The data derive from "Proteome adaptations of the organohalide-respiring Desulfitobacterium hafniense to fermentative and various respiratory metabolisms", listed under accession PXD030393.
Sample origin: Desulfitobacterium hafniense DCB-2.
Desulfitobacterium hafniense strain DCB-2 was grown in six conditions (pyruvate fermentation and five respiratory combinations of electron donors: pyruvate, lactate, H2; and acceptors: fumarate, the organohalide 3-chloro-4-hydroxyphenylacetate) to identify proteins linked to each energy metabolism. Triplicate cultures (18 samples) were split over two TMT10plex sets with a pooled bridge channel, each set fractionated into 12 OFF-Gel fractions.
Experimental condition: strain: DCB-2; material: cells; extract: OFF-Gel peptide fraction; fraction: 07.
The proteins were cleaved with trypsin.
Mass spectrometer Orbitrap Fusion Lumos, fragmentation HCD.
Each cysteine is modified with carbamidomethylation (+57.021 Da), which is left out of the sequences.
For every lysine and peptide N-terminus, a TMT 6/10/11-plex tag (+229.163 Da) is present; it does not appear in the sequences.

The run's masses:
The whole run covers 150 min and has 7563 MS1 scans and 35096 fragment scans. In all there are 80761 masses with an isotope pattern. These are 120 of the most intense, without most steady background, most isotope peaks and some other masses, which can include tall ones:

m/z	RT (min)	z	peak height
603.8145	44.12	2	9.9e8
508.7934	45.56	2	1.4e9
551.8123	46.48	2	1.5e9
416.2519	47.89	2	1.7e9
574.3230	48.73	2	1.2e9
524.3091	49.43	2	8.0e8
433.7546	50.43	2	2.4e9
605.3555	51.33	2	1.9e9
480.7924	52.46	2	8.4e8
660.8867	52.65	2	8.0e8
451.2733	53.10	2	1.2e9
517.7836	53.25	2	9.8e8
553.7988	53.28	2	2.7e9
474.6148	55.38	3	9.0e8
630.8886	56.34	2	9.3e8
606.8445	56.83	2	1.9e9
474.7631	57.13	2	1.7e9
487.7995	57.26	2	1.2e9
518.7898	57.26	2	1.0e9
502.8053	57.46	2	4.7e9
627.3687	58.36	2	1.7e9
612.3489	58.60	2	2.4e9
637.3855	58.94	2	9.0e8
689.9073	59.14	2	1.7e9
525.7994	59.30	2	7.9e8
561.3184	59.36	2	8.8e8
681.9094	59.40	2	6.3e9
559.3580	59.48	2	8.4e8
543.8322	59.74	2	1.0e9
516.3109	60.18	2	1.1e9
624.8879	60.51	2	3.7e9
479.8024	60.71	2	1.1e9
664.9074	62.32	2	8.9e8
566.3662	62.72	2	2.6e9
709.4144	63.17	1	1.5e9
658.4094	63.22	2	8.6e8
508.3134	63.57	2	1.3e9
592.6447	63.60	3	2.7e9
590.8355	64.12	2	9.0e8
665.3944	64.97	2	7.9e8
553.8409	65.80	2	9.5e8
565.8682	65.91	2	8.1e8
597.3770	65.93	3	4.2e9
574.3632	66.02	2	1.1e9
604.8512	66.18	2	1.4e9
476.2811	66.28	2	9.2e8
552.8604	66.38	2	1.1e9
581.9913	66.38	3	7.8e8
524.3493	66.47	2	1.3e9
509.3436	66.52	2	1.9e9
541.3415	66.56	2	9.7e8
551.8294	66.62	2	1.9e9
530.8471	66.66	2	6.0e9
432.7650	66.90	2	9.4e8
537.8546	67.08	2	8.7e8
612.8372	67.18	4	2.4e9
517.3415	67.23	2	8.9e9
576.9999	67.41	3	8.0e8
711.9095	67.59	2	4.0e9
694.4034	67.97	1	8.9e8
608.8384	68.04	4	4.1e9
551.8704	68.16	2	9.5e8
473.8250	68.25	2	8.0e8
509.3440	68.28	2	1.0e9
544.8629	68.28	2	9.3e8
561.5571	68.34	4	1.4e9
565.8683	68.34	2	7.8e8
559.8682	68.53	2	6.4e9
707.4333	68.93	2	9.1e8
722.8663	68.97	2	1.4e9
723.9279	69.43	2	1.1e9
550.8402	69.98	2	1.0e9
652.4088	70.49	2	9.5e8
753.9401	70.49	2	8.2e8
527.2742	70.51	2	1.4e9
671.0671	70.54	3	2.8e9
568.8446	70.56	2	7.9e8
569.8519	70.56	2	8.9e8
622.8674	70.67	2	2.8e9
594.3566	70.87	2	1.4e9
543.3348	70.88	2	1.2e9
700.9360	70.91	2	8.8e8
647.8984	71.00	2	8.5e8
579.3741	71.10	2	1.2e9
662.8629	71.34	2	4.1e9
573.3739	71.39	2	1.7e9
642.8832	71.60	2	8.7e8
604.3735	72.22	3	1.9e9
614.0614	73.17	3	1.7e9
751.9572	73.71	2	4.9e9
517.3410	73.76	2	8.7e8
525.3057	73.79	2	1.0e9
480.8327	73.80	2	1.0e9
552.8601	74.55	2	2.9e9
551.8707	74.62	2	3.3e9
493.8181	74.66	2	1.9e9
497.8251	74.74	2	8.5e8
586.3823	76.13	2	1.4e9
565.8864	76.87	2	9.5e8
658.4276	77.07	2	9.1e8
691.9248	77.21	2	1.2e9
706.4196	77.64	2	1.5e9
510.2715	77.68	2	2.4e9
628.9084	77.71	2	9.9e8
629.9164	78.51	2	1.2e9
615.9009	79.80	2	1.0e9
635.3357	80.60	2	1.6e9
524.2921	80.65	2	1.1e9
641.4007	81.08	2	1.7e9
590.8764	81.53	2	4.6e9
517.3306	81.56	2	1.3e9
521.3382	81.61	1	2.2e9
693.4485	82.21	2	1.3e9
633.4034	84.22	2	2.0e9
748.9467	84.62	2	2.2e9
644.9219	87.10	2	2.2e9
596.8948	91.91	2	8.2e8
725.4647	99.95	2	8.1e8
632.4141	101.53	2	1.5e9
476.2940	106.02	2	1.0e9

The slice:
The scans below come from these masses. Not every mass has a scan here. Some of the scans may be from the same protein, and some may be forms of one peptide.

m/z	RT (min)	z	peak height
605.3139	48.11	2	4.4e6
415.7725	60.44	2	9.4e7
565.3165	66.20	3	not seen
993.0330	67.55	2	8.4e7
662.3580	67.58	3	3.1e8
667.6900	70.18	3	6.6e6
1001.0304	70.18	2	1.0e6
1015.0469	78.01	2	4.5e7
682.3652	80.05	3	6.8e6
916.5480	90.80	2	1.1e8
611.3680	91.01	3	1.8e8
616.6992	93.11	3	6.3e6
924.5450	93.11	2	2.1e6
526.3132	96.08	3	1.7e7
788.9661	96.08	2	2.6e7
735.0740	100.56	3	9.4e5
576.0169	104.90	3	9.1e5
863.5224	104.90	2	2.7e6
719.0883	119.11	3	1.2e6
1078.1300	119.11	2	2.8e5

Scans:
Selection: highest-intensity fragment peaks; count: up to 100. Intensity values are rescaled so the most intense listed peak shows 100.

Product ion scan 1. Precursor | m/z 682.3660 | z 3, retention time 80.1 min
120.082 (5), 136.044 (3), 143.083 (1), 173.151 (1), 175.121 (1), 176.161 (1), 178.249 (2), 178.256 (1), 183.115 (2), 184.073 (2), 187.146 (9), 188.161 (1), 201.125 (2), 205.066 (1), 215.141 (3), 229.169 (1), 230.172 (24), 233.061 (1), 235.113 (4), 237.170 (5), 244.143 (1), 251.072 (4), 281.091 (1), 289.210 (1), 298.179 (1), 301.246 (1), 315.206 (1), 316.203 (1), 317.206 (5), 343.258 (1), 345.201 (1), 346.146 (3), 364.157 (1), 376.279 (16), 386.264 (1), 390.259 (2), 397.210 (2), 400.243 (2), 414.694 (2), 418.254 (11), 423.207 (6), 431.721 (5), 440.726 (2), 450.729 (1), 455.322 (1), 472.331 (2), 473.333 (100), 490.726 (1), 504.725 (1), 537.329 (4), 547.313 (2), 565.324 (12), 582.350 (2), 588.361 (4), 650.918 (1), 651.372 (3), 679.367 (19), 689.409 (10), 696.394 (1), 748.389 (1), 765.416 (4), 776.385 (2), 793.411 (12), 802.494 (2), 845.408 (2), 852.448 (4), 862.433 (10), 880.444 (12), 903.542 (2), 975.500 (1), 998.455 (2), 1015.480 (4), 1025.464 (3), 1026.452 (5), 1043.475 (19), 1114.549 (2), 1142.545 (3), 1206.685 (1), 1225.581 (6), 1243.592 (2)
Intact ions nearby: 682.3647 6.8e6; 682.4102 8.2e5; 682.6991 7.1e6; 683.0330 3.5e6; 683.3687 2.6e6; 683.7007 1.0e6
Hits: {"STFNNSM[Dioxidation]VTITDPK": "90%"}
Marked peaks: 473.33 = y2 | 230.17 = intact tag | 1043.48 = b7 | 679.37 = b4 | 376.28 = y1 | 793.41 = b5 | 880.44 = b6 | 565.32 = b3 | 418.25 = b2 | 862.43 = b6-H2O | 689.41 = y4 | 187.15 = int(TI-CO) | 1225.58 = b9-H2O | 120.08 = imm(F) | 317.21 = b1 | 1026.45 = b7-NH3 | 237.17 = y2++ | 588.36 = y3 | 537.33 = a3 | 251.07 = int(SM[Dioxidation]) | 765.42 = a5 | 1015.48 = a7 | 852.45 = a6 | 346.15 = int(M[Dioxidation]VT-H2O) | 651.37 = a4 | 1142.55 = b8 | 215.14 = int(TI) | 1025.46 = b7-H2O | 201.13 = int(VT) | 903.54 = y6 | 1114.55 = a8 | 802.49 = y5 | 400.24 = b2-H2O | 1243.59 = b9 | 547.31 = b3-H2O | 776.39 = b5-NH3 | 183.12 = int(VT-H2O) | 390.26 = a2 | 233.06 = int(SM[Dioxidation]-H2O) | 289.21 = a1 | 364.16 = int(M[Dioxidation]VT) | 455.32 = y2-H2O

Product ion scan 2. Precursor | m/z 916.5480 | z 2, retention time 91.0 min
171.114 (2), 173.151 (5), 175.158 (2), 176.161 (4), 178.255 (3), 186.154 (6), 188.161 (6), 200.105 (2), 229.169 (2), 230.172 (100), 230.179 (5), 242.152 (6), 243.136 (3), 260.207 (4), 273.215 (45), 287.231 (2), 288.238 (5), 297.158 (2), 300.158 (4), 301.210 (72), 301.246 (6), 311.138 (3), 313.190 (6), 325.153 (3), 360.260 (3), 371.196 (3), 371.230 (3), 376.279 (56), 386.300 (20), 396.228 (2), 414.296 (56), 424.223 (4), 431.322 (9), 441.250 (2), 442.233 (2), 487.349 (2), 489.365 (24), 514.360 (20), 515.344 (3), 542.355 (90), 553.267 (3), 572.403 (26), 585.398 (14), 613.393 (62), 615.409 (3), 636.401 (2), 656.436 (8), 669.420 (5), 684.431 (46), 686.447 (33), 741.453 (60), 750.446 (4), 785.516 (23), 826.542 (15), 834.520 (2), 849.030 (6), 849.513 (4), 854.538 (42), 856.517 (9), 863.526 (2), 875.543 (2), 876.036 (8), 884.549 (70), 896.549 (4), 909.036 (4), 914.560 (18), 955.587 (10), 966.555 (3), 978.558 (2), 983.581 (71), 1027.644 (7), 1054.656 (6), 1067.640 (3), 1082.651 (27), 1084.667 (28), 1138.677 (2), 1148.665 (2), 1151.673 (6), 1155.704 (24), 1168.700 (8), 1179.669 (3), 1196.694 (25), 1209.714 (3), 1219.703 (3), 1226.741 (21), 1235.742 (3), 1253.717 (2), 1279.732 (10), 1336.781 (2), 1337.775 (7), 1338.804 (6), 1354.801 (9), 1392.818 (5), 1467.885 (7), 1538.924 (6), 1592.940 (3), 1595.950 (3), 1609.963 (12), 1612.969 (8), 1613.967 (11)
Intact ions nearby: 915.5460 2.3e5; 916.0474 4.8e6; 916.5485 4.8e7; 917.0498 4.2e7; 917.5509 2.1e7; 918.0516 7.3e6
Hits: {"ALQAAGLEVNM[Oxidation]IK": "99%"}
Marked peaks: 230.17 = intact tag | 542.36 = b3 | 301.21 = b1 | 983.58 = b8 | 884.55 = p-CH4SO++ | 613.39 = b4 | 741.45 = b6 | 376.28 = y1 | 414.30 = b2 | 684.43 = b5 | 273.22 = a1 | 854.54 = b7 | 686.45 = y4-CH4SO | 1084.67 = y8-CH4SO | 1082.65 = b9 | 572.40 = y3-CH4SO | 1196.69 = b10 | 489.37 = y2 | 1155.70 = y9-CH4SO | 785.52 = y5-CH4SO | 1226.74 = y10-CH4SO | 386.30 = a2 | 514.36 = a3 | 914.56 = y6-CH4SO | 826.54 = a7 | 585.40 = a4 | 1279.73 = b11-CH4SO | 955.59 = a8 | 1354.80 = y11-CH4SO | 656.44 = a5 | 1168.70 = a10 | 1027.64 = y7-CH4SO | 1467.89 = y12-CH4SO | 1054.66 = a9 | 242.15 = int(LQ) | 313.19 = int(LQA) | 1392.82 = b12-CH4SO | 750.45 = y4 | 300.16 = int(GLE) | 849.51 = y5 | 371.20 = int(AGLE) | 966.56 = b8-NH3 | 243.14 = int(LE) | 1219.70 = y9 | 1179.67 = b10-NH3 | 200.11 = int(QA) | 1148.67 = y8 | 171.11 = int(GL) | 978.56 = y6 | 636.40 = y3

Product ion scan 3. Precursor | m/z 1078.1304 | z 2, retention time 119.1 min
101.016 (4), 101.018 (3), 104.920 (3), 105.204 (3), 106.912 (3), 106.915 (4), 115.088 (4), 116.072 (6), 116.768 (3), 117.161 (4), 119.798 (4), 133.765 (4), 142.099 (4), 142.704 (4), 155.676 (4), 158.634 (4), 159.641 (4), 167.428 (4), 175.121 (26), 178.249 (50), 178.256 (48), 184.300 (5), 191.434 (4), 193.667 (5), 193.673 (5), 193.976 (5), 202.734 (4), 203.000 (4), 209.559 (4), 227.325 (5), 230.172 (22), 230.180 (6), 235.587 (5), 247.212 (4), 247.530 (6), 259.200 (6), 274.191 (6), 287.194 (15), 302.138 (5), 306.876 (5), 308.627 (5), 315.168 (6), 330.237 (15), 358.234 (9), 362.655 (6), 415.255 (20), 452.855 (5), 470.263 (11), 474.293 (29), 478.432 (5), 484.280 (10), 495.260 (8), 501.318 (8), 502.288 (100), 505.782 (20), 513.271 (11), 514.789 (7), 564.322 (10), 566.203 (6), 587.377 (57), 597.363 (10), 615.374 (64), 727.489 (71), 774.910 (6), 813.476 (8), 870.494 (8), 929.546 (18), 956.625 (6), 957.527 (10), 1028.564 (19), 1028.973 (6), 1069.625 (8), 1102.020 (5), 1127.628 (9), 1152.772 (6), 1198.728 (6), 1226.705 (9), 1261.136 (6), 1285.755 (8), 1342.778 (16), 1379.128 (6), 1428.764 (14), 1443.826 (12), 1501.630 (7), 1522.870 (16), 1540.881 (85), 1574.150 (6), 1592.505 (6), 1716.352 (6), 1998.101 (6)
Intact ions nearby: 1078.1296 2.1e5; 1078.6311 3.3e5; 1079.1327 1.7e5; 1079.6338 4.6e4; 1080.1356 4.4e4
Hits: {"GAGSLPTGSAVVSDIIQVVR": "99%"}
Marked peaks: 502.29 = b4 | 1540.88 = y15 | 727.49 = y6 | 615.37 = b5 | 587.38 = a5 | 474.29 = a4 | 175.12 = y1 | 230.17 = intact tag | 415.26 = b3 | 1028.56 = b10 | 929.55 = y8 | 1522.87 = y15-H2O | 1342.78 = y13 | 287.19 = b1 | 330.24 = a2 | 1428.76 = b14 | 1443.83 = y14 | 470.26 = int(DIIQ) | 513.27 = int(PTGSAV) | 597.36 = b5-H2O | 484.28 = b4-H2O | 957.53 = b9 | 358.23 = b2 | 1226.71 = b12 | 1127.63 = b11 | 870.49 = b8 | 813.48 = b7 | 1069.63 = p-NH3++ | 501.32 = y4 | 1285.76 = y12 | 1198.73 = y11 | 259.20 = a1 | 315.17 = int(GSAV) | 274.19 = y2 | 302.14 = int(VSD)

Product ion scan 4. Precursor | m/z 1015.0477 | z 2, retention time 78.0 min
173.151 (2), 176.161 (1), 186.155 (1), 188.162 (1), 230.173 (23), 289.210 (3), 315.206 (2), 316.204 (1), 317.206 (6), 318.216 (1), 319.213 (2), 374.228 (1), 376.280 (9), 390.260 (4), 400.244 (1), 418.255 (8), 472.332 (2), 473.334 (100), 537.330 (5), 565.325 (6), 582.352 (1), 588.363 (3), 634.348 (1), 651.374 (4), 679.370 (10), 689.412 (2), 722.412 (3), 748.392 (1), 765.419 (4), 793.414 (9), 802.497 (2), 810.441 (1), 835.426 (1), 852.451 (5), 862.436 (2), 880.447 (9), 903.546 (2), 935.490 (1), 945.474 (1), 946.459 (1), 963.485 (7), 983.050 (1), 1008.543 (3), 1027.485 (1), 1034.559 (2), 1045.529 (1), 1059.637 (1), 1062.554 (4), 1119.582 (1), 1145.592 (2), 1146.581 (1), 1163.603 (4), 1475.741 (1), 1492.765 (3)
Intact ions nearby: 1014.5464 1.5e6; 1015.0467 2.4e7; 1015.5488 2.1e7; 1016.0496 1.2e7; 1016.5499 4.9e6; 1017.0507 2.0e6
Relative to scan 1, the neutral mass is about 16.00 Da lighter. Recurring here: that scan's b5, b6, y1, y2, y3, y4, y5 and y6. Moved by the same mass: scan 1's b7 to 1027.49.
Hits: {"STFNNSM[Oxidation]VTITDPK": "99%"}
Marked peaks: 473.33 = y2 | 230.17 = intact tag | 679.37 = b4 | 376.28 = y1 | 880.45 = b6 | 793.41 = b5 | 418.26 = b2 | 963.49 = b7-CH4SO | 317.21 = b1 | 565.33 = b3 | 852.45 = a6 | 537.33 = a3 | 1062.55 = b8-CH4SO | 765.42 = a5 | 1163.60 = b9-CH4SO | 651.37 = a4 | 390.26 = a2 | 1492.77 = b12-CH4SO | 289.21 = a1 | 588.36 = y3 | 689.41 = y4 | 802.50 = y5 | 862.44 = b6-H2O | 903.55 = y6 | 400.24 = b2-H2O | 1027.49 = b7 | 983.05 = p-CH4SO++

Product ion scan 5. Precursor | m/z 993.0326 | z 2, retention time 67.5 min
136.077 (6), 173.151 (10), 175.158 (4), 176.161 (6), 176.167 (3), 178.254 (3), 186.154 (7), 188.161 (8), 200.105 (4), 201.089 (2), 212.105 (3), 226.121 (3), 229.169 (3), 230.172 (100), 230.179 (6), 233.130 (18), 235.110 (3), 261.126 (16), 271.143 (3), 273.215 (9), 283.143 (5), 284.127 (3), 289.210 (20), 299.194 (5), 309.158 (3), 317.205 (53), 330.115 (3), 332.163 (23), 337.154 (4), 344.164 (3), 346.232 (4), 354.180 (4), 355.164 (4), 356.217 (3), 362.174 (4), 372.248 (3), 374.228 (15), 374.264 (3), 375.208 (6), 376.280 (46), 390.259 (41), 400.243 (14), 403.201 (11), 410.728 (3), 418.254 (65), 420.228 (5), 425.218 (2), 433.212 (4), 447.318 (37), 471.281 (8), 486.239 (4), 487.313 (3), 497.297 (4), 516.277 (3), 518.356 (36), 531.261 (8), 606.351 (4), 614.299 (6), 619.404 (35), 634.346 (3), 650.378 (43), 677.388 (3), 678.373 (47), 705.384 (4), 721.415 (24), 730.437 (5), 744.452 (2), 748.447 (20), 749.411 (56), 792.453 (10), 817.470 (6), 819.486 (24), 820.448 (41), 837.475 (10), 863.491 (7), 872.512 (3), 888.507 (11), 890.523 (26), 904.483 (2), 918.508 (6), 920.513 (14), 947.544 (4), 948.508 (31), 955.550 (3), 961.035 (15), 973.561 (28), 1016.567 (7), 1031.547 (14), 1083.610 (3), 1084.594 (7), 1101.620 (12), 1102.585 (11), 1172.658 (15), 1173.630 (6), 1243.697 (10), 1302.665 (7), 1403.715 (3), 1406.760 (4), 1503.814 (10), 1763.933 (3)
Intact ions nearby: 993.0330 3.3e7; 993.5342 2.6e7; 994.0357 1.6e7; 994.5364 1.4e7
Hits: {"STPYAAQM[Oxidation]AAETAAK": "99%"}
Marked peaks: 230.17 = intact tag | 418.25 = b2 | 749.41 = b5 | 317.21 = b1 | 678.37 = b4 | 376.28 = y1 | 650.38 = a4 | 820.45 = b6 | 390.26 = a2 | 447.32 = y2 | 518.36 = y3 | 619.40 = y4 | 948.51 = b7 | 973.56 = y8-CH4SO | 890.52 = y7 | 819.49 = y6 | 721.42 = a5 | 332.16 = int(PYA) | 289.21 = a1 | 748.45 = y5 | 233.13 = int(PY-CO) | 261.13 = int(PY) | 961.04 = p-CH4SO++ | 1172.66 = y10-CH4SO | 400.24 = b2-H2O | 920.51 = a7 | 1031.55 = b8-CH4SO | 1101.62 = y9-CH4SO | 1102.59 = b9-CH4SO | 403.20 = int(PYAA) | 1503.81 = y13-CH4SO | 1243.70 = y11-CH4SO | 792.45 = a6 | 531.26 = int(PYAAQ) | 1302.67 = b11-CH4SO | 136.08 = imm(Y) | 730.44 = y5-H2O | 200.11 = int(AQ) | 497.30 = b3-H2O | 362.17 = int(TPY) | 1406.76 = y12-CH4SO | 433.21 = int(TPYA) | 235.11 = int(YA) | 487.31 = a3 | 1403.72 = b12-CH4SO | 344.16 = int(TPY-H2O) | 271.14 = int(AAQ) | 872.51 = y7-H2O | 201.09 = int(AE)

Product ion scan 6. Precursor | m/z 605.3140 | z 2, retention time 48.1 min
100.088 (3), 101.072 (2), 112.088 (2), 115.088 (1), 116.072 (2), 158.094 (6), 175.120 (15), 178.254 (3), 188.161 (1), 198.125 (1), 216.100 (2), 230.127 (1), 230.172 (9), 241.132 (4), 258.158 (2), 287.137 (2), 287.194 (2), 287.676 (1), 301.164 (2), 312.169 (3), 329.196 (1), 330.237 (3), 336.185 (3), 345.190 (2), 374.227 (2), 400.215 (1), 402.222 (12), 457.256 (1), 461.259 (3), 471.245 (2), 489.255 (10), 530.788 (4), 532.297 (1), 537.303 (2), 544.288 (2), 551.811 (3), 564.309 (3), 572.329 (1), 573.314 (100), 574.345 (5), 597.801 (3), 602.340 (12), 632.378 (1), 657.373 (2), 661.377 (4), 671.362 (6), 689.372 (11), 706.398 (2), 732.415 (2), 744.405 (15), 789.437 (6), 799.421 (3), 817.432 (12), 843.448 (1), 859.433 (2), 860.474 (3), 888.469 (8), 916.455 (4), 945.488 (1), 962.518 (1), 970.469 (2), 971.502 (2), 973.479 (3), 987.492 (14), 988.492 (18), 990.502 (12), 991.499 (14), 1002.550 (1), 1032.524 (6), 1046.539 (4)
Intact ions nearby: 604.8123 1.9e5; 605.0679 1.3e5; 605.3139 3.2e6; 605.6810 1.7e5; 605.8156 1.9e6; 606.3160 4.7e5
Hits: {"GDSLSQAM[Oxidation]R": "99%"}
Marked peaks: 573.31 = p-CH4SO++ | 744.41 = y7-CH4SO | 175.12 = y1 | 602.34 = b4 | 402.22 = b2 | 817.43 = b6 | 689.37 = b5 | 489.26 = b3 | 230.17 = intact tag | 888.47 = b7 | 671.36 = b5-H2O | 789.44 = a6 | 158.09 = y1-NH3 | 574.35 = a4 | 661.38 = a5 | 799.42 = b6-H2O | 860.47 = a7 | 461.26 = a3 | 471.25 = b3-H2O | 657.37 = y6-CH4SO | 258.16 = y2-CH4SO | 971.50 = b8-CH4SO | 287.19 = b1 | 101.07 = imm(Q) | 544.29 = y5-CH4SO | 374.23 = a2 | 859.43 = y8-CH4SO | 112.09 = imm(R-NH3) | 287.14 = int(SQA) | 329.20 = y3-CH4SO | 457.26 = y4-CH4SO

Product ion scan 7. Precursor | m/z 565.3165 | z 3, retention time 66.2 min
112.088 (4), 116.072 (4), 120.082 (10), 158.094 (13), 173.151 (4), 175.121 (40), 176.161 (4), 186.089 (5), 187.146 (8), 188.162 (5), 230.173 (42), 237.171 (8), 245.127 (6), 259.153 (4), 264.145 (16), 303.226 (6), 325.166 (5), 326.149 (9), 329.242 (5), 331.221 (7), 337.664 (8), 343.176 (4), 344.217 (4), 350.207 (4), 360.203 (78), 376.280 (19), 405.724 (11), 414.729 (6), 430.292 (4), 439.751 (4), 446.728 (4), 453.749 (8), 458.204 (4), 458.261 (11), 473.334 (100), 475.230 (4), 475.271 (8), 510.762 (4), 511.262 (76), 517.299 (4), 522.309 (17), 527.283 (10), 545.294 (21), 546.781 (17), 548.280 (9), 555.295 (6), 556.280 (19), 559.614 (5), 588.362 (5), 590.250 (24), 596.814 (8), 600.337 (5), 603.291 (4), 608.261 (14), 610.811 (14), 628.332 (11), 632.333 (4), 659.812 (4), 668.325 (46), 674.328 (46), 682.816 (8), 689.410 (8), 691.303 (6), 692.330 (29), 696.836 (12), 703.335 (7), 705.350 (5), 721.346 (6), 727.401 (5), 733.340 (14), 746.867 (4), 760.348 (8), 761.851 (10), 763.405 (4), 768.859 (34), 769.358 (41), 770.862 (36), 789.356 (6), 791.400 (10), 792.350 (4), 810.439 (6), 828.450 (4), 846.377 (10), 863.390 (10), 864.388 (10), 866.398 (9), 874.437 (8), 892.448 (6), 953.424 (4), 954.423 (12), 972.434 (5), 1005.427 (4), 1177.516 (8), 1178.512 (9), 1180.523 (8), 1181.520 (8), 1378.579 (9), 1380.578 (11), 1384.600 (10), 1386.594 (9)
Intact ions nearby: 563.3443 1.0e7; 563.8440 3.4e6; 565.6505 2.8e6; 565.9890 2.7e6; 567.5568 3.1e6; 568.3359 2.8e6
Compared with scan 4, this peptide measures about 335.15 Da lighter. Shared peaks include that scan's y1, y2, y3 and y4. Moved by the same mass: scan 4's b4 to 344.22 (b1 here), b5 to 458.26 (b2 here), b6 to 545.29 (b3 here), b7 to 692.33 (b4 here).
Hits: {"NNSM[Oxidation]VTITDPK": "99%"}
Marked peaks: 473.33 = y2 | 230.17 = intact tag | 692.33 = b4 | 545.29 = b3 | 376.28 = y1 | 628.33 = b4-CH4SO | 458.26 = b2 | 527.28 = b3-H2O | 791.40 = b5 | 237.17 = y2++ | 689.41 = y4 | 874.44 = b6-H2O | 892.45 = b6 | 588.36 = y3 | 727.40 = b5-CH4SO | 344.22 = b1 | 517.30 = a3 | 828.45 = b6-CH4SO | 763.41 = a5

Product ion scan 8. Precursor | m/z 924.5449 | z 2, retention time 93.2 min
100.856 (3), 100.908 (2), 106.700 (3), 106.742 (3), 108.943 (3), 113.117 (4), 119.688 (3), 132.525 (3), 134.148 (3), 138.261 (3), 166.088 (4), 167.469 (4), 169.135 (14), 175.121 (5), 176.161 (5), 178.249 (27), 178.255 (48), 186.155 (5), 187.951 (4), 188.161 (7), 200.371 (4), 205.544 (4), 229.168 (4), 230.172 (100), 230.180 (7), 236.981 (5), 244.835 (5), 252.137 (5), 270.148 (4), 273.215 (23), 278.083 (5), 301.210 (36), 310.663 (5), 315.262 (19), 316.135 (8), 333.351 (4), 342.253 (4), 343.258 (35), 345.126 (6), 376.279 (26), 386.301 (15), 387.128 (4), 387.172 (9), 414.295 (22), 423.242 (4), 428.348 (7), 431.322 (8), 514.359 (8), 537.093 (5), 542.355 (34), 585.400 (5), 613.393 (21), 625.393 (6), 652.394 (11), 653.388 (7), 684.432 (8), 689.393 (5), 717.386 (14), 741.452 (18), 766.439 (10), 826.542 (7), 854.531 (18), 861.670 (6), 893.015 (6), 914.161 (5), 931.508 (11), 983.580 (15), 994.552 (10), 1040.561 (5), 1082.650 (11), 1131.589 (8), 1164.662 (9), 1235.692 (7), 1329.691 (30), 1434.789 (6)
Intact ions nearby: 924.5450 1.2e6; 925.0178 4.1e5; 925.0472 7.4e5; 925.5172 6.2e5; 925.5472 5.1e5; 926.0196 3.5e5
Against scan 2, this peptide measures about 15.99 Da heavier. The peaks in common include scan 2's b3, b4, b5, b6, b7, b8, b9 and y1. Shifted by that mass: that scan's y3 to 652.39, y4 to 766.44, y6 to 994.55, y8 to 1164.66, y9 to 1235.69.
Hits: {"ALQAAGLEVNM[Dioxidation]IK": "90%"}
Marked peaks: 230.17 = intact tag | 301.21 = b1 | 542.36 = b3 | 376.28 = y1 | 273.22 = a1 | 414.30 = b2 | 613.39 = b4 | 854.53 = b7 | 741.45 = b6 | 386.30 = a2 | 983.58 = b8 | 1082.65 = b9 | 652.39 = y3 | 994.55 = y6 | 766.44 = y4 | 1164.66 = y8 | 684.43 = b5 | 514.36 = a3 | 1235.69 = y9 | 826.54 = a7 | 1434.79 = y11 | 585.40 = a4

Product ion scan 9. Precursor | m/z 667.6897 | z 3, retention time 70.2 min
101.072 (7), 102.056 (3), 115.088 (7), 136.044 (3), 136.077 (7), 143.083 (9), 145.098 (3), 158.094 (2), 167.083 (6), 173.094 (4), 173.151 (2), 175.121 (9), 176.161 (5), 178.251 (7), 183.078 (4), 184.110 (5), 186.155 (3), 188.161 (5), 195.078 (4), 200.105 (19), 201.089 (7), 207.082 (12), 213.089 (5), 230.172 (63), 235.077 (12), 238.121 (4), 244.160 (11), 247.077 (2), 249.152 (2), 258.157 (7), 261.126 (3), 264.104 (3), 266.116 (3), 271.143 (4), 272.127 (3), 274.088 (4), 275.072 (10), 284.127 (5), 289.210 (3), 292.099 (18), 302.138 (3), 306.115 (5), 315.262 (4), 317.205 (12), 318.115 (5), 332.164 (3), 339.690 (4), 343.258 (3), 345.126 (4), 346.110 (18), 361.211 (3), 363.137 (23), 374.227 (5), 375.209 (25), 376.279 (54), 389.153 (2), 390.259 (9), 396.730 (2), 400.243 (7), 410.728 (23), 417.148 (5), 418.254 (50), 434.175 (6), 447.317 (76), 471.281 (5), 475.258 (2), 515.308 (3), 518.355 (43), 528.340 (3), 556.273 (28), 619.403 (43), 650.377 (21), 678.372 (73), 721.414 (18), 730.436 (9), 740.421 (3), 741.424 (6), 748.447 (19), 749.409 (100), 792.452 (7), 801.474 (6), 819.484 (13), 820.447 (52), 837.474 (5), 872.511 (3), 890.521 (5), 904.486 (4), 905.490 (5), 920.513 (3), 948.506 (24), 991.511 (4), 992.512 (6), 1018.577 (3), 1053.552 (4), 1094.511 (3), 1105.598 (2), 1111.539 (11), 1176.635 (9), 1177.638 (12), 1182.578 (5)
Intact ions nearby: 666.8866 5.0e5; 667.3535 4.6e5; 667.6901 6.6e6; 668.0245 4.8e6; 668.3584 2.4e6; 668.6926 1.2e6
Compared with scan 5, this peptide measures about 16.00 Da heavier. Recurring here: that scan's b7, y1, y2, y3, y4, y5, y6 and y7.
Hits: {"STPYAAQM[Dioxidation]AAETAAK": "90%"}
Marked peaks: 749.41 = b5 | 447.32 = y2 | 678.37 = b4 | 230.17 = intact tag | 376.28 = y1 | 820.45 = b6 | 418.25 = b2 | 518.36 = y3 | 619.40 = y4 | 948.51 = b7 | 363.14 = int(AQM[Dioxidation]) | 650.38 = a4 | 200.11 = int(AQ) | 748.45 = y5 | 721.41 = a5 | 292.10 = int(QM[Dioxidation]) | 819.48 = y6 | 235.08 = int(M[Dioxidation]A) | 317.21 = b1 | 207.08 = int(M[Dioxidation]A-CO) | 1111.54 = b8 | 730.44 = y5-H2O | 143.08 = int(AA) | 390.26 = a2 | 792.45 = a6 | 101.07 = imm(Q) | 400.24 = b2-H2O | 201.09 = int(AE) | 136.08 = imm(Y) | 115.09 = int(AA-CO) | 801.47 = y6-H2O | 434.18 = int(AAQM[Dioxidation]) | 1182.58 = b9 | 284.13 = int(AET-H2O) | 306.12 = int(M[Dioxidation]AA) | 890.52 = y7 | 173.09 = int(TA) | 271.14 = int(AAQ) | 183.08 = int(AE-H2O) | 1053.55 = y8 | 920.51 = a7 | 145.10 = int(TA-CO) | 872.51 = y7-H2O | 332.16 = int(PYA) | 264.10 = int(QM[Dioxidation]-CO) | 1094.51 = b8-NH3 | 102.06 = imm(E) | 261.13 = int(PY) | 289.21 = a1 | 302.14 = int(AET) | 272.13 = int(AAE) | 515.31 = b3

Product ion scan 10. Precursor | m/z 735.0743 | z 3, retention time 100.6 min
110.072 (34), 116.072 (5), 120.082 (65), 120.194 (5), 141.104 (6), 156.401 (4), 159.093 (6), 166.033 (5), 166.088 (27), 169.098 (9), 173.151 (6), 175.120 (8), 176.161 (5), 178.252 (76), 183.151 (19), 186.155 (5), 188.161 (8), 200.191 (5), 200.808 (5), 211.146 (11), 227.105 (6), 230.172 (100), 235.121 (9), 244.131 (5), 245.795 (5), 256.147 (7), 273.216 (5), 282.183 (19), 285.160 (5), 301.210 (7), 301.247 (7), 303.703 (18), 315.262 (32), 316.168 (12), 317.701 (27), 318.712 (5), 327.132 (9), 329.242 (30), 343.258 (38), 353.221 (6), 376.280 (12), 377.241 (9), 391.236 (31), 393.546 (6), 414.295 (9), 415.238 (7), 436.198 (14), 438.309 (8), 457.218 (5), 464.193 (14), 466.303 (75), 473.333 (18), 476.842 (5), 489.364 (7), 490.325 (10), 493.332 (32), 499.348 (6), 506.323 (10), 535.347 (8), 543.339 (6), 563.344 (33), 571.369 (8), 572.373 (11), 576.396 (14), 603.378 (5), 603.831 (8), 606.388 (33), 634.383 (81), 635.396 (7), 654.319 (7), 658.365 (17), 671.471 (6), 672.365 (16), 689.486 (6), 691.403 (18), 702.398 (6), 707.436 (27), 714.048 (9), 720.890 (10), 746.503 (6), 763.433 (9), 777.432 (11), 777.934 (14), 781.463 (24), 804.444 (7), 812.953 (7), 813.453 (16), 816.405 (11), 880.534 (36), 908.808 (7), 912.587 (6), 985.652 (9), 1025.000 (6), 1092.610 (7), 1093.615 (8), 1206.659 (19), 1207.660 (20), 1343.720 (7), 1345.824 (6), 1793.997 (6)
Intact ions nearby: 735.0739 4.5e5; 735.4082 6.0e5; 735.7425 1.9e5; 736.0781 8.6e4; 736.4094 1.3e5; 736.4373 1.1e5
Hits: {"VHPAFVPDNHPLAAVSGVF": "99%"}
Marked peaks: 230.17 = intact tag | 466.30 = b2 | 120.08 = imm(F) | 880.53 = b6 | 110.07 = imm(H) | 391.24 = b5++ | 329.24 = b1 | 317.70 = b4++ | 166.09 = y1 | 781.46 = b5 | 1207.66 = b9 iso1 | 282.18 = b3++ | 1206.66 = b9 | 672.37 = b10++ | 777.93 = b12++ iso1 | 464.19 = int(PDNH) | 316.17 = int(PAF) | 777.43 = b12++ | 720.89 = b11++ | 327.13 = int(PDN) | 438.31 = a2 | 1093.62 = b8 iso1 | 603.83 = b9++ | 1343.72 = b10 | 415.24 = int(PAFV) | 1092.61 = b8 | 301.25 = a1 | 804.44 = b13-NH3++ | 812.95 = b13++ | 353.22 = int(PLAA) | 244.13 = int(VSG)

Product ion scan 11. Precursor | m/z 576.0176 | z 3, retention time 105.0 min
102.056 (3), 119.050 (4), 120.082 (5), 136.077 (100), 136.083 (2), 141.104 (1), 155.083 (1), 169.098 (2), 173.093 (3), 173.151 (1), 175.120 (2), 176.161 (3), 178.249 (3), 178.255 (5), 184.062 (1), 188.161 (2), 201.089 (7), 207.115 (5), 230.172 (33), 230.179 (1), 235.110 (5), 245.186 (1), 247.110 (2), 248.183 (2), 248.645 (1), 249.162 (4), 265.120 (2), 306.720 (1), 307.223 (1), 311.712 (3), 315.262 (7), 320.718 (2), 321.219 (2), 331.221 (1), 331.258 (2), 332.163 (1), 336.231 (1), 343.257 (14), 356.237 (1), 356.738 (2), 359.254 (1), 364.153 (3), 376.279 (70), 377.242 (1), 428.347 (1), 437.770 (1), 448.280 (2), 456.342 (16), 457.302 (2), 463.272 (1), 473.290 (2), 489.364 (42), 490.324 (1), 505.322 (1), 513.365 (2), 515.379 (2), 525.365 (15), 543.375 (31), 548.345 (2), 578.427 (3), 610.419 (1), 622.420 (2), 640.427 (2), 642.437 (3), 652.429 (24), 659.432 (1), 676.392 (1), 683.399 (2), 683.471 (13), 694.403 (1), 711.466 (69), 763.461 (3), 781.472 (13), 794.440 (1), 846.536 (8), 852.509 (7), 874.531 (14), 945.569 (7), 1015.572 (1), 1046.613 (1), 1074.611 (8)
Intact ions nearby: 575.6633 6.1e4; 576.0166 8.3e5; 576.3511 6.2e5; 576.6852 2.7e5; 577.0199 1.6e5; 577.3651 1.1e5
Hits: {"ILSPAYAEYLK": "99%"}
Marked peaks: 136.08 = imm(Y) | 376.28 = y1 | 711.47 = b5 | 489.36 = y2 | 230.17 = intact tag | 543.38 = b3 | 652.43 = y3 | 456.34 = b2 | 525.37 = b3-H2O | 874.53 = b6 | 343.26 = b1 | 781.47 = y4 | 683.47 = a5 | 1074.61 = b8 | 846.54 = a6 | 315.26 = a1 | 945.57 = b7 | 201.09 = int(AE) | 852.51 = y5 | 207.12 = int(AY-CO) | 235.11 = int(AY) | 763.46 = y4-H2O | 102.06 = imm(E) | 364.15 = int(YAE) | 173.09 = int(AE-CO) | 515.38 = a3 | 169.10 = int(PA) | 622.42 = b4-H2O | 640.43 = b4 | 1015.57 = y6 | 359.25 = y1-NH3 | 1046.61 = a8 | 141.10 = int(PA-CO) | 428.35 = a2 | 332.16 = int(PAY) | 245.19 = y2++

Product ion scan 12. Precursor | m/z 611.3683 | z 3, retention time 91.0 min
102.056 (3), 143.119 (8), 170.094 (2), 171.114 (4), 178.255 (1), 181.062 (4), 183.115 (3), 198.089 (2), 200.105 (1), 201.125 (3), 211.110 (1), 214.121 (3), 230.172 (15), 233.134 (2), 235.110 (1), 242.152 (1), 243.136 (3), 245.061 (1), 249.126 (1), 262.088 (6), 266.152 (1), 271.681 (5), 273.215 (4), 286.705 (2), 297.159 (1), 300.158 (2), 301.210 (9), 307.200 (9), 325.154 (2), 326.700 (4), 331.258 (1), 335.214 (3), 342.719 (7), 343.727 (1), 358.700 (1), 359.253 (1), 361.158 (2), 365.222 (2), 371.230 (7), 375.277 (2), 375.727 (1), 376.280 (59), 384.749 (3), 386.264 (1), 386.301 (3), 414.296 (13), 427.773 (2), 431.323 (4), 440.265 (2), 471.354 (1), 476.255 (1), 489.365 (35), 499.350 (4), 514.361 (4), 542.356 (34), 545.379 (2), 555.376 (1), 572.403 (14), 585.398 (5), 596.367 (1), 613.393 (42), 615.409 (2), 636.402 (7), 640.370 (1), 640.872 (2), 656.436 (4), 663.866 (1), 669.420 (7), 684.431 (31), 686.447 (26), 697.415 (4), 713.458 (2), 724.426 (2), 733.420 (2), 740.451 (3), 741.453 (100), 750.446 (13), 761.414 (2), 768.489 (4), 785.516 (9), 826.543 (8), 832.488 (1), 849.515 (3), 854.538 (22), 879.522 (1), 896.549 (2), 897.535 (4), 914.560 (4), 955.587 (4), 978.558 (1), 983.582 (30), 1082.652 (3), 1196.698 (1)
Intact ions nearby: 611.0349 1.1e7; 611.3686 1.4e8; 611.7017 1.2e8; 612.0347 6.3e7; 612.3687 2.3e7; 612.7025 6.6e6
The same neutral mass as scan 2, in a different charge state and at about the same time. Recurring here: scan 2's b9, b10, y1, y2, y3, y4, y5 and y6.
Hits: {"ALQAAGLEVNM[Oxidation]IK": "99%"}
Marked peaks: 741.45 = b6 | 376.28 = y1 | 613.39 = b4 | 489.37 = y2 | 542.36 = b3 | 684.43 = b5 | 983.58 = b8 | 686.45 = y4-CH4SO | 854.54 = b7 | 230.17 = intact tag | 572.40 = y3-CH4SO | 414.30 = b2 | 750.45 = y4 | 301.21 = b1 | 785.52 = y5-CH4SO | 826.54 = a7 | 143.12 = int(GL-CO) | 636.40 = y3 | 262.09 = int(NM[Oxidation]) | 585.40 = a4 | 171.11 = int(GL) | 955.59 = a8 | 273.22 = a1 | 914.56 = y6-CH4SO | 514.36 = a3 | 656.44 = a5 | 243.14 = int(LE) | 849.52 = y5 | 102.06 = imm(E) | 386.30 = a2 | 214.12 = int(VN) | 1082.65 = b9 | 300.16 = int(GLE) | 713.46 = a6 | 733.42 = y4-NH3 | 724.43 = b6-NH3 | 361.16 = int(VNM[Oxidation]) | 978.56 = y6 | 242.15 = int(LQ) | 200.11 = int(QA) | 359.25 = y1-NH3 | 343.73 = y4-CH4SO++ | 471.35 = y2-H2O | 1196.70 = b10 | 832.49 = y5-NH3 | 596.37 = b4-NH3 | 375.73 = y4++

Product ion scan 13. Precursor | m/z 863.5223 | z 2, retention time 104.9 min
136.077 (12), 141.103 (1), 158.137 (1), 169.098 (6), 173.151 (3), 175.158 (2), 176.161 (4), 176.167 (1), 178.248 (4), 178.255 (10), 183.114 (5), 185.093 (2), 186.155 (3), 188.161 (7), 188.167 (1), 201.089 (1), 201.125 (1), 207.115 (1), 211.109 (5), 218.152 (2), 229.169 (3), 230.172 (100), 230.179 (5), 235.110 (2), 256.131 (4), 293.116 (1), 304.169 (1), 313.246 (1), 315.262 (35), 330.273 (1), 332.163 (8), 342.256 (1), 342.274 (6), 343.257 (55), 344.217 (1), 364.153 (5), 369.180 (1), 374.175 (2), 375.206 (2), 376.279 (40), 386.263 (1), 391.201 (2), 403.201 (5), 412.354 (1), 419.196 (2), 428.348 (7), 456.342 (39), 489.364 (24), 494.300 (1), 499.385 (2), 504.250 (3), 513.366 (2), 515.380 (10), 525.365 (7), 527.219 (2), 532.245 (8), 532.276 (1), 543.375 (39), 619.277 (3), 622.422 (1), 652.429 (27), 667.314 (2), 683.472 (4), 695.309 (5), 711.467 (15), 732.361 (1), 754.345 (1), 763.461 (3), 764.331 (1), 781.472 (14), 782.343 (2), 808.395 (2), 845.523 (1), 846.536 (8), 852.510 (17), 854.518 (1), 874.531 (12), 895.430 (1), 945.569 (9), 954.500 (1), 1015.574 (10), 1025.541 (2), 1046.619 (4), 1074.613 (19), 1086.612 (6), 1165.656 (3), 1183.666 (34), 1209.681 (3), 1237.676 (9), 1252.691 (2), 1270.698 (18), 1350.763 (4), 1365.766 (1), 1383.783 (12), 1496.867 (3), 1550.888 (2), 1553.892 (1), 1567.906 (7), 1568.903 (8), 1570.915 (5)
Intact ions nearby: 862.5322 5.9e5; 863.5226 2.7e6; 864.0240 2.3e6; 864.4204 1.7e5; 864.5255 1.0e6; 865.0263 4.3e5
The same neutral mass as scan 11, at another charge and at about the same time. Recurring here: scan 11's b7, b8, y1, y2, y3, y4, y5 and y6.
Hits: {"ILSPAYAEYLK": "99%"}
Marked peaks: 230.17 = intact tag | 343.26 = b1 | 376.28 = y1 | 456.34 = b2 | 543.38 = b3 | 315.26 = a1 | 1183.67 = y8 | 652.43 = y3 | 489.36 = y2 | 1074.61 = b8 | 1270.70 = y9 | 852.51 = y5 | 711.47 = b5 | 781.47 = y4 | 1383.78 = y10 | 874.53 = b6 | 136.08 = imm(Y) | 1015.57 = y6 | 515.38 = a3 | 945.57 = b7 | 1237.68 = b9 | 332.16 = int(PAY) | 846.54 = a6 | 532.25 = int(PAYAE) | 525.37 = b3-H2O | 428.35 = a2 | 169.10 = int(PA) | 1086.61 = y7 | 403.20 = int(PAYA) | 695.31 = int(PAYAEY) | 183.11 = int(LS-H2O) | 364.15 = int(YAE) | 1350.76 = b10 | 1046.62 = a8 | 683.47 = a5 | 256.13 = int(SPA) | 1209.68 = a9 | 1165.66 = y8-H2O | 763.46 = y4-H2O | 235.11 = int(AY) | 1252.69 = y9-H2O | 185.09 = int(SP) | 419.20 = int(SPAY) | 527.22 = int(YAEY) | 207.12 = int(AY-CO) | 854.52 = p-H2O++ | 201.09 = int(AE) | 293.12 = int(EY) | 622.42 = b4-H2O | 141.10 = int(PA-CO) | 201.13 = int(LS) | 1365.77 = y10-H2O

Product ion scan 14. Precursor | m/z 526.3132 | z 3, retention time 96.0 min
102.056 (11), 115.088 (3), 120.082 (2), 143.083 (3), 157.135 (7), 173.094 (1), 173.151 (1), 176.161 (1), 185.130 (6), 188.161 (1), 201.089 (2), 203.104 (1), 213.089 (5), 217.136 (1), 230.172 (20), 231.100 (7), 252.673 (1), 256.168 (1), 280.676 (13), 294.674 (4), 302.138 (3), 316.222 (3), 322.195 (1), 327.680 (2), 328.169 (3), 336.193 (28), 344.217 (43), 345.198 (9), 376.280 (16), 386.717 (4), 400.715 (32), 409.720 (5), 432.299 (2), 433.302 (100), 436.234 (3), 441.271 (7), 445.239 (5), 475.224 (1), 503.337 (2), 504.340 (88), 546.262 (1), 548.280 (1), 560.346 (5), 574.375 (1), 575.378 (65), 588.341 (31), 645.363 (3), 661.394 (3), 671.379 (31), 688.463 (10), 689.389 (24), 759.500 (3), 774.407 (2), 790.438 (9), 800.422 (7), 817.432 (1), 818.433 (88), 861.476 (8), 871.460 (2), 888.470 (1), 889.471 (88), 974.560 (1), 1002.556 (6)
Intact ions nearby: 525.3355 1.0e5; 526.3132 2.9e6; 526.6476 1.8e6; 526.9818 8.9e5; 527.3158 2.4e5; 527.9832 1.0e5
Hits: {"NPFTEALAAGK": "99%"}
Marked peaks: 433.30 = y2 | 504.34 = y3 | 818.43 = b5 | 889.47 = b6 | 575.38 = y4 | 344.22 = b1 | 671.38 = b4-H2O | 588.34 = b3 | 689.39 = b4 | 230.17 = intact tag | 376.28 = y1 | 102.06 = imm(E) | 688.46 = y5 | 790.44 = a5 | 861.48 = a6 | 157.14 = int(AL-CO) | 800.42 = b5-H2O | 441.27 = b2 | 231.10 = int(TE) | 185.13 = int(AL) | 1002.56 = b7 | 213.09 = int(TE-H2O) | 560.35 = a3 | 115.09 = int(AA-CO) | 316.22 = a1 | 759.50 = y6 | 302.14 = int(TEA) | 661.39 = a4 | 143.08 = int(AA) | 871.46 = b6-H2O | 120.08 = imm(F) | 201.09 = int(EA) | 974.56 = a7 | 203.10 = int(TE-CO) | 252.67 = y3++ | 475.22 = int(PFTE) | 173.09 = int(EA-CO) | 546.26 = int(PFTEA) | 256.17 = int(ALA)

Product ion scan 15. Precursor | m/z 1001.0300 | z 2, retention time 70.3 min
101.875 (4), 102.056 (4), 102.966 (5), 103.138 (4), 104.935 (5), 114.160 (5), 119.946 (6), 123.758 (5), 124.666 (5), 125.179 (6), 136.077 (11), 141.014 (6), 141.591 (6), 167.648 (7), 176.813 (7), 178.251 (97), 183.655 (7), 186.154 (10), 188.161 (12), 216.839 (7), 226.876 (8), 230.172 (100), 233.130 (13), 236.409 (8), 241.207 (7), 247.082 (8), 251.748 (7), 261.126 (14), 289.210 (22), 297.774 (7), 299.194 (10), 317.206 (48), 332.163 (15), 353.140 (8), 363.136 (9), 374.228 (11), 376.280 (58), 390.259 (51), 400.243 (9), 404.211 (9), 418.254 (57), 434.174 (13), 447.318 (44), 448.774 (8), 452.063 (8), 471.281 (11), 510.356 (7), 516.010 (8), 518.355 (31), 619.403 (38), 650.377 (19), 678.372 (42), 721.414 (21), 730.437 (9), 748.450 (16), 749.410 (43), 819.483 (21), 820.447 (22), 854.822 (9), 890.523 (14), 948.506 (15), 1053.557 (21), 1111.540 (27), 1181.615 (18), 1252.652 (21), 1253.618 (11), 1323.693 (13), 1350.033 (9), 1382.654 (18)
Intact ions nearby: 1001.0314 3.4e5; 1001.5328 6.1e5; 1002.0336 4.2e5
Same neutral mass as scan 9, in a different charge state and at about the same time. The peaks in common include scan 9's y1, y2, y3, y4, y5, y6, y7 and y8.
Hits: {"STPYAAQM[Dioxidation]AAETAAK": "90%"}
Marked peaks: 230.17 = intact tag | 376.28 = y1 | 418.25 = b2 | 390.26 = a2 | 317.21 = b1 | 447.32 = y2 | 749.41 = b5 | 678.37 = b4 | 619.40 = y4 | 518.36 = y3 | 1111.54 = b8 | 820.45 = b6 | 289.21 = a1 | 721.41 = a5 | 1252.65 = y10 | 1053.56 = y8 | 819.48 = y6 | 650.38 = a4 | 1181.62 = y9 | 1382.65 = b11 | 748.45 = y5 | 332.16 = int(PYA) | 948.51 = b7 | 890.52 = y7 | 261.13 = int(PY) | 434.17 = int(AAQM[Dioxidation]) | 233.13 = int(PY-CO) | 1323.69 = y11 | 1253.62 = b10 | 136.08 = imm(Y) | 730.44 = y5-H2O | 363.14 = int(AQM[Dioxidation]) | 400.24 = b2-H2O | 102.06 = imm(E)

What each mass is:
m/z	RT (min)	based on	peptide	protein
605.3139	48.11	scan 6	GDSLSQAM[Oxidation]R	Type II secretion system protein (B8FQB1)
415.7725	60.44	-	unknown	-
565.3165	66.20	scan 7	NNSM[Oxidation]VTITDPK	rpsK
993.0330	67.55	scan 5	STPYAAQM[Oxidation]AAETAAK	rpsK
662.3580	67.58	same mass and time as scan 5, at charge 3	STPYAAQM[Oxidation]AAETAAK	rpsK
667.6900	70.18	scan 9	STPYAAQM[Dioxidation]AAETAAK	rpsK
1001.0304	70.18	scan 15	STPYAAQM[Dioxidation]AAETAAK	rpsK
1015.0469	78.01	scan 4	STFNNSM[Oxidation]VTITDPK	rpsK
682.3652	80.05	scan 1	STFNNSM[Dioxidation]VTITDPK	rpsK
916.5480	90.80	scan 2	ALQAAGLEVNM[Oxidation]IK	rpsK
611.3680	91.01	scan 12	ALQAAGLEVNM[Oxidation]IK	rpsK
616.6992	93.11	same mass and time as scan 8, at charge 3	ALQAAGLEVNM[Dioxidation]IK	rpsK
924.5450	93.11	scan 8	ALQAAGLEVNM[Dioxidation]IK	rpsK
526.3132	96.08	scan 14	NPFTEALAAGK	Probable nitronate monooxygenase (B8FRS1)
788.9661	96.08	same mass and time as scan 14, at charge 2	NPFTEALAAGK	Probable nitronate monooxygenase (B8FRS1)
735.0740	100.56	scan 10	VHPAFVPDNHPLAAVSGVF	Homoserine dehydrogenase (B8FU93)
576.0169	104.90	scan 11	ILSPAYAEYLK	Transcriptional regulator, MerR family (B8FUD7)
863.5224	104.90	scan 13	ILSPAYAEYLK	Transcriptional regulator, MerR family (B8FUD7)
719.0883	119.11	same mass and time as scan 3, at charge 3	GAGSLPTGSAVVSDIIQVVR	Homoserine dehydrogenase (B8FU93)
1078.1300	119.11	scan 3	GAGSLPTGSAVVSDIIQVVR	Homoserine dehydrogenase (B8FU93)

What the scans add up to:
- Scans 1, 2, 4, 5, 7, 8, 9, 12 and 15: 4 peptides of Small ribosomal subunit protein uS11 (rpsK, B8G1Z2). These scans cover residues 25-38, 58-72 and 99-111 of its 129 residues.
- Scans 3 and 10: 2 peptides of Homoserine dehydrogenase (Dhaf_2479, B8FU93). These scans cover residues 262-280 and 299-318 of its 431 residues.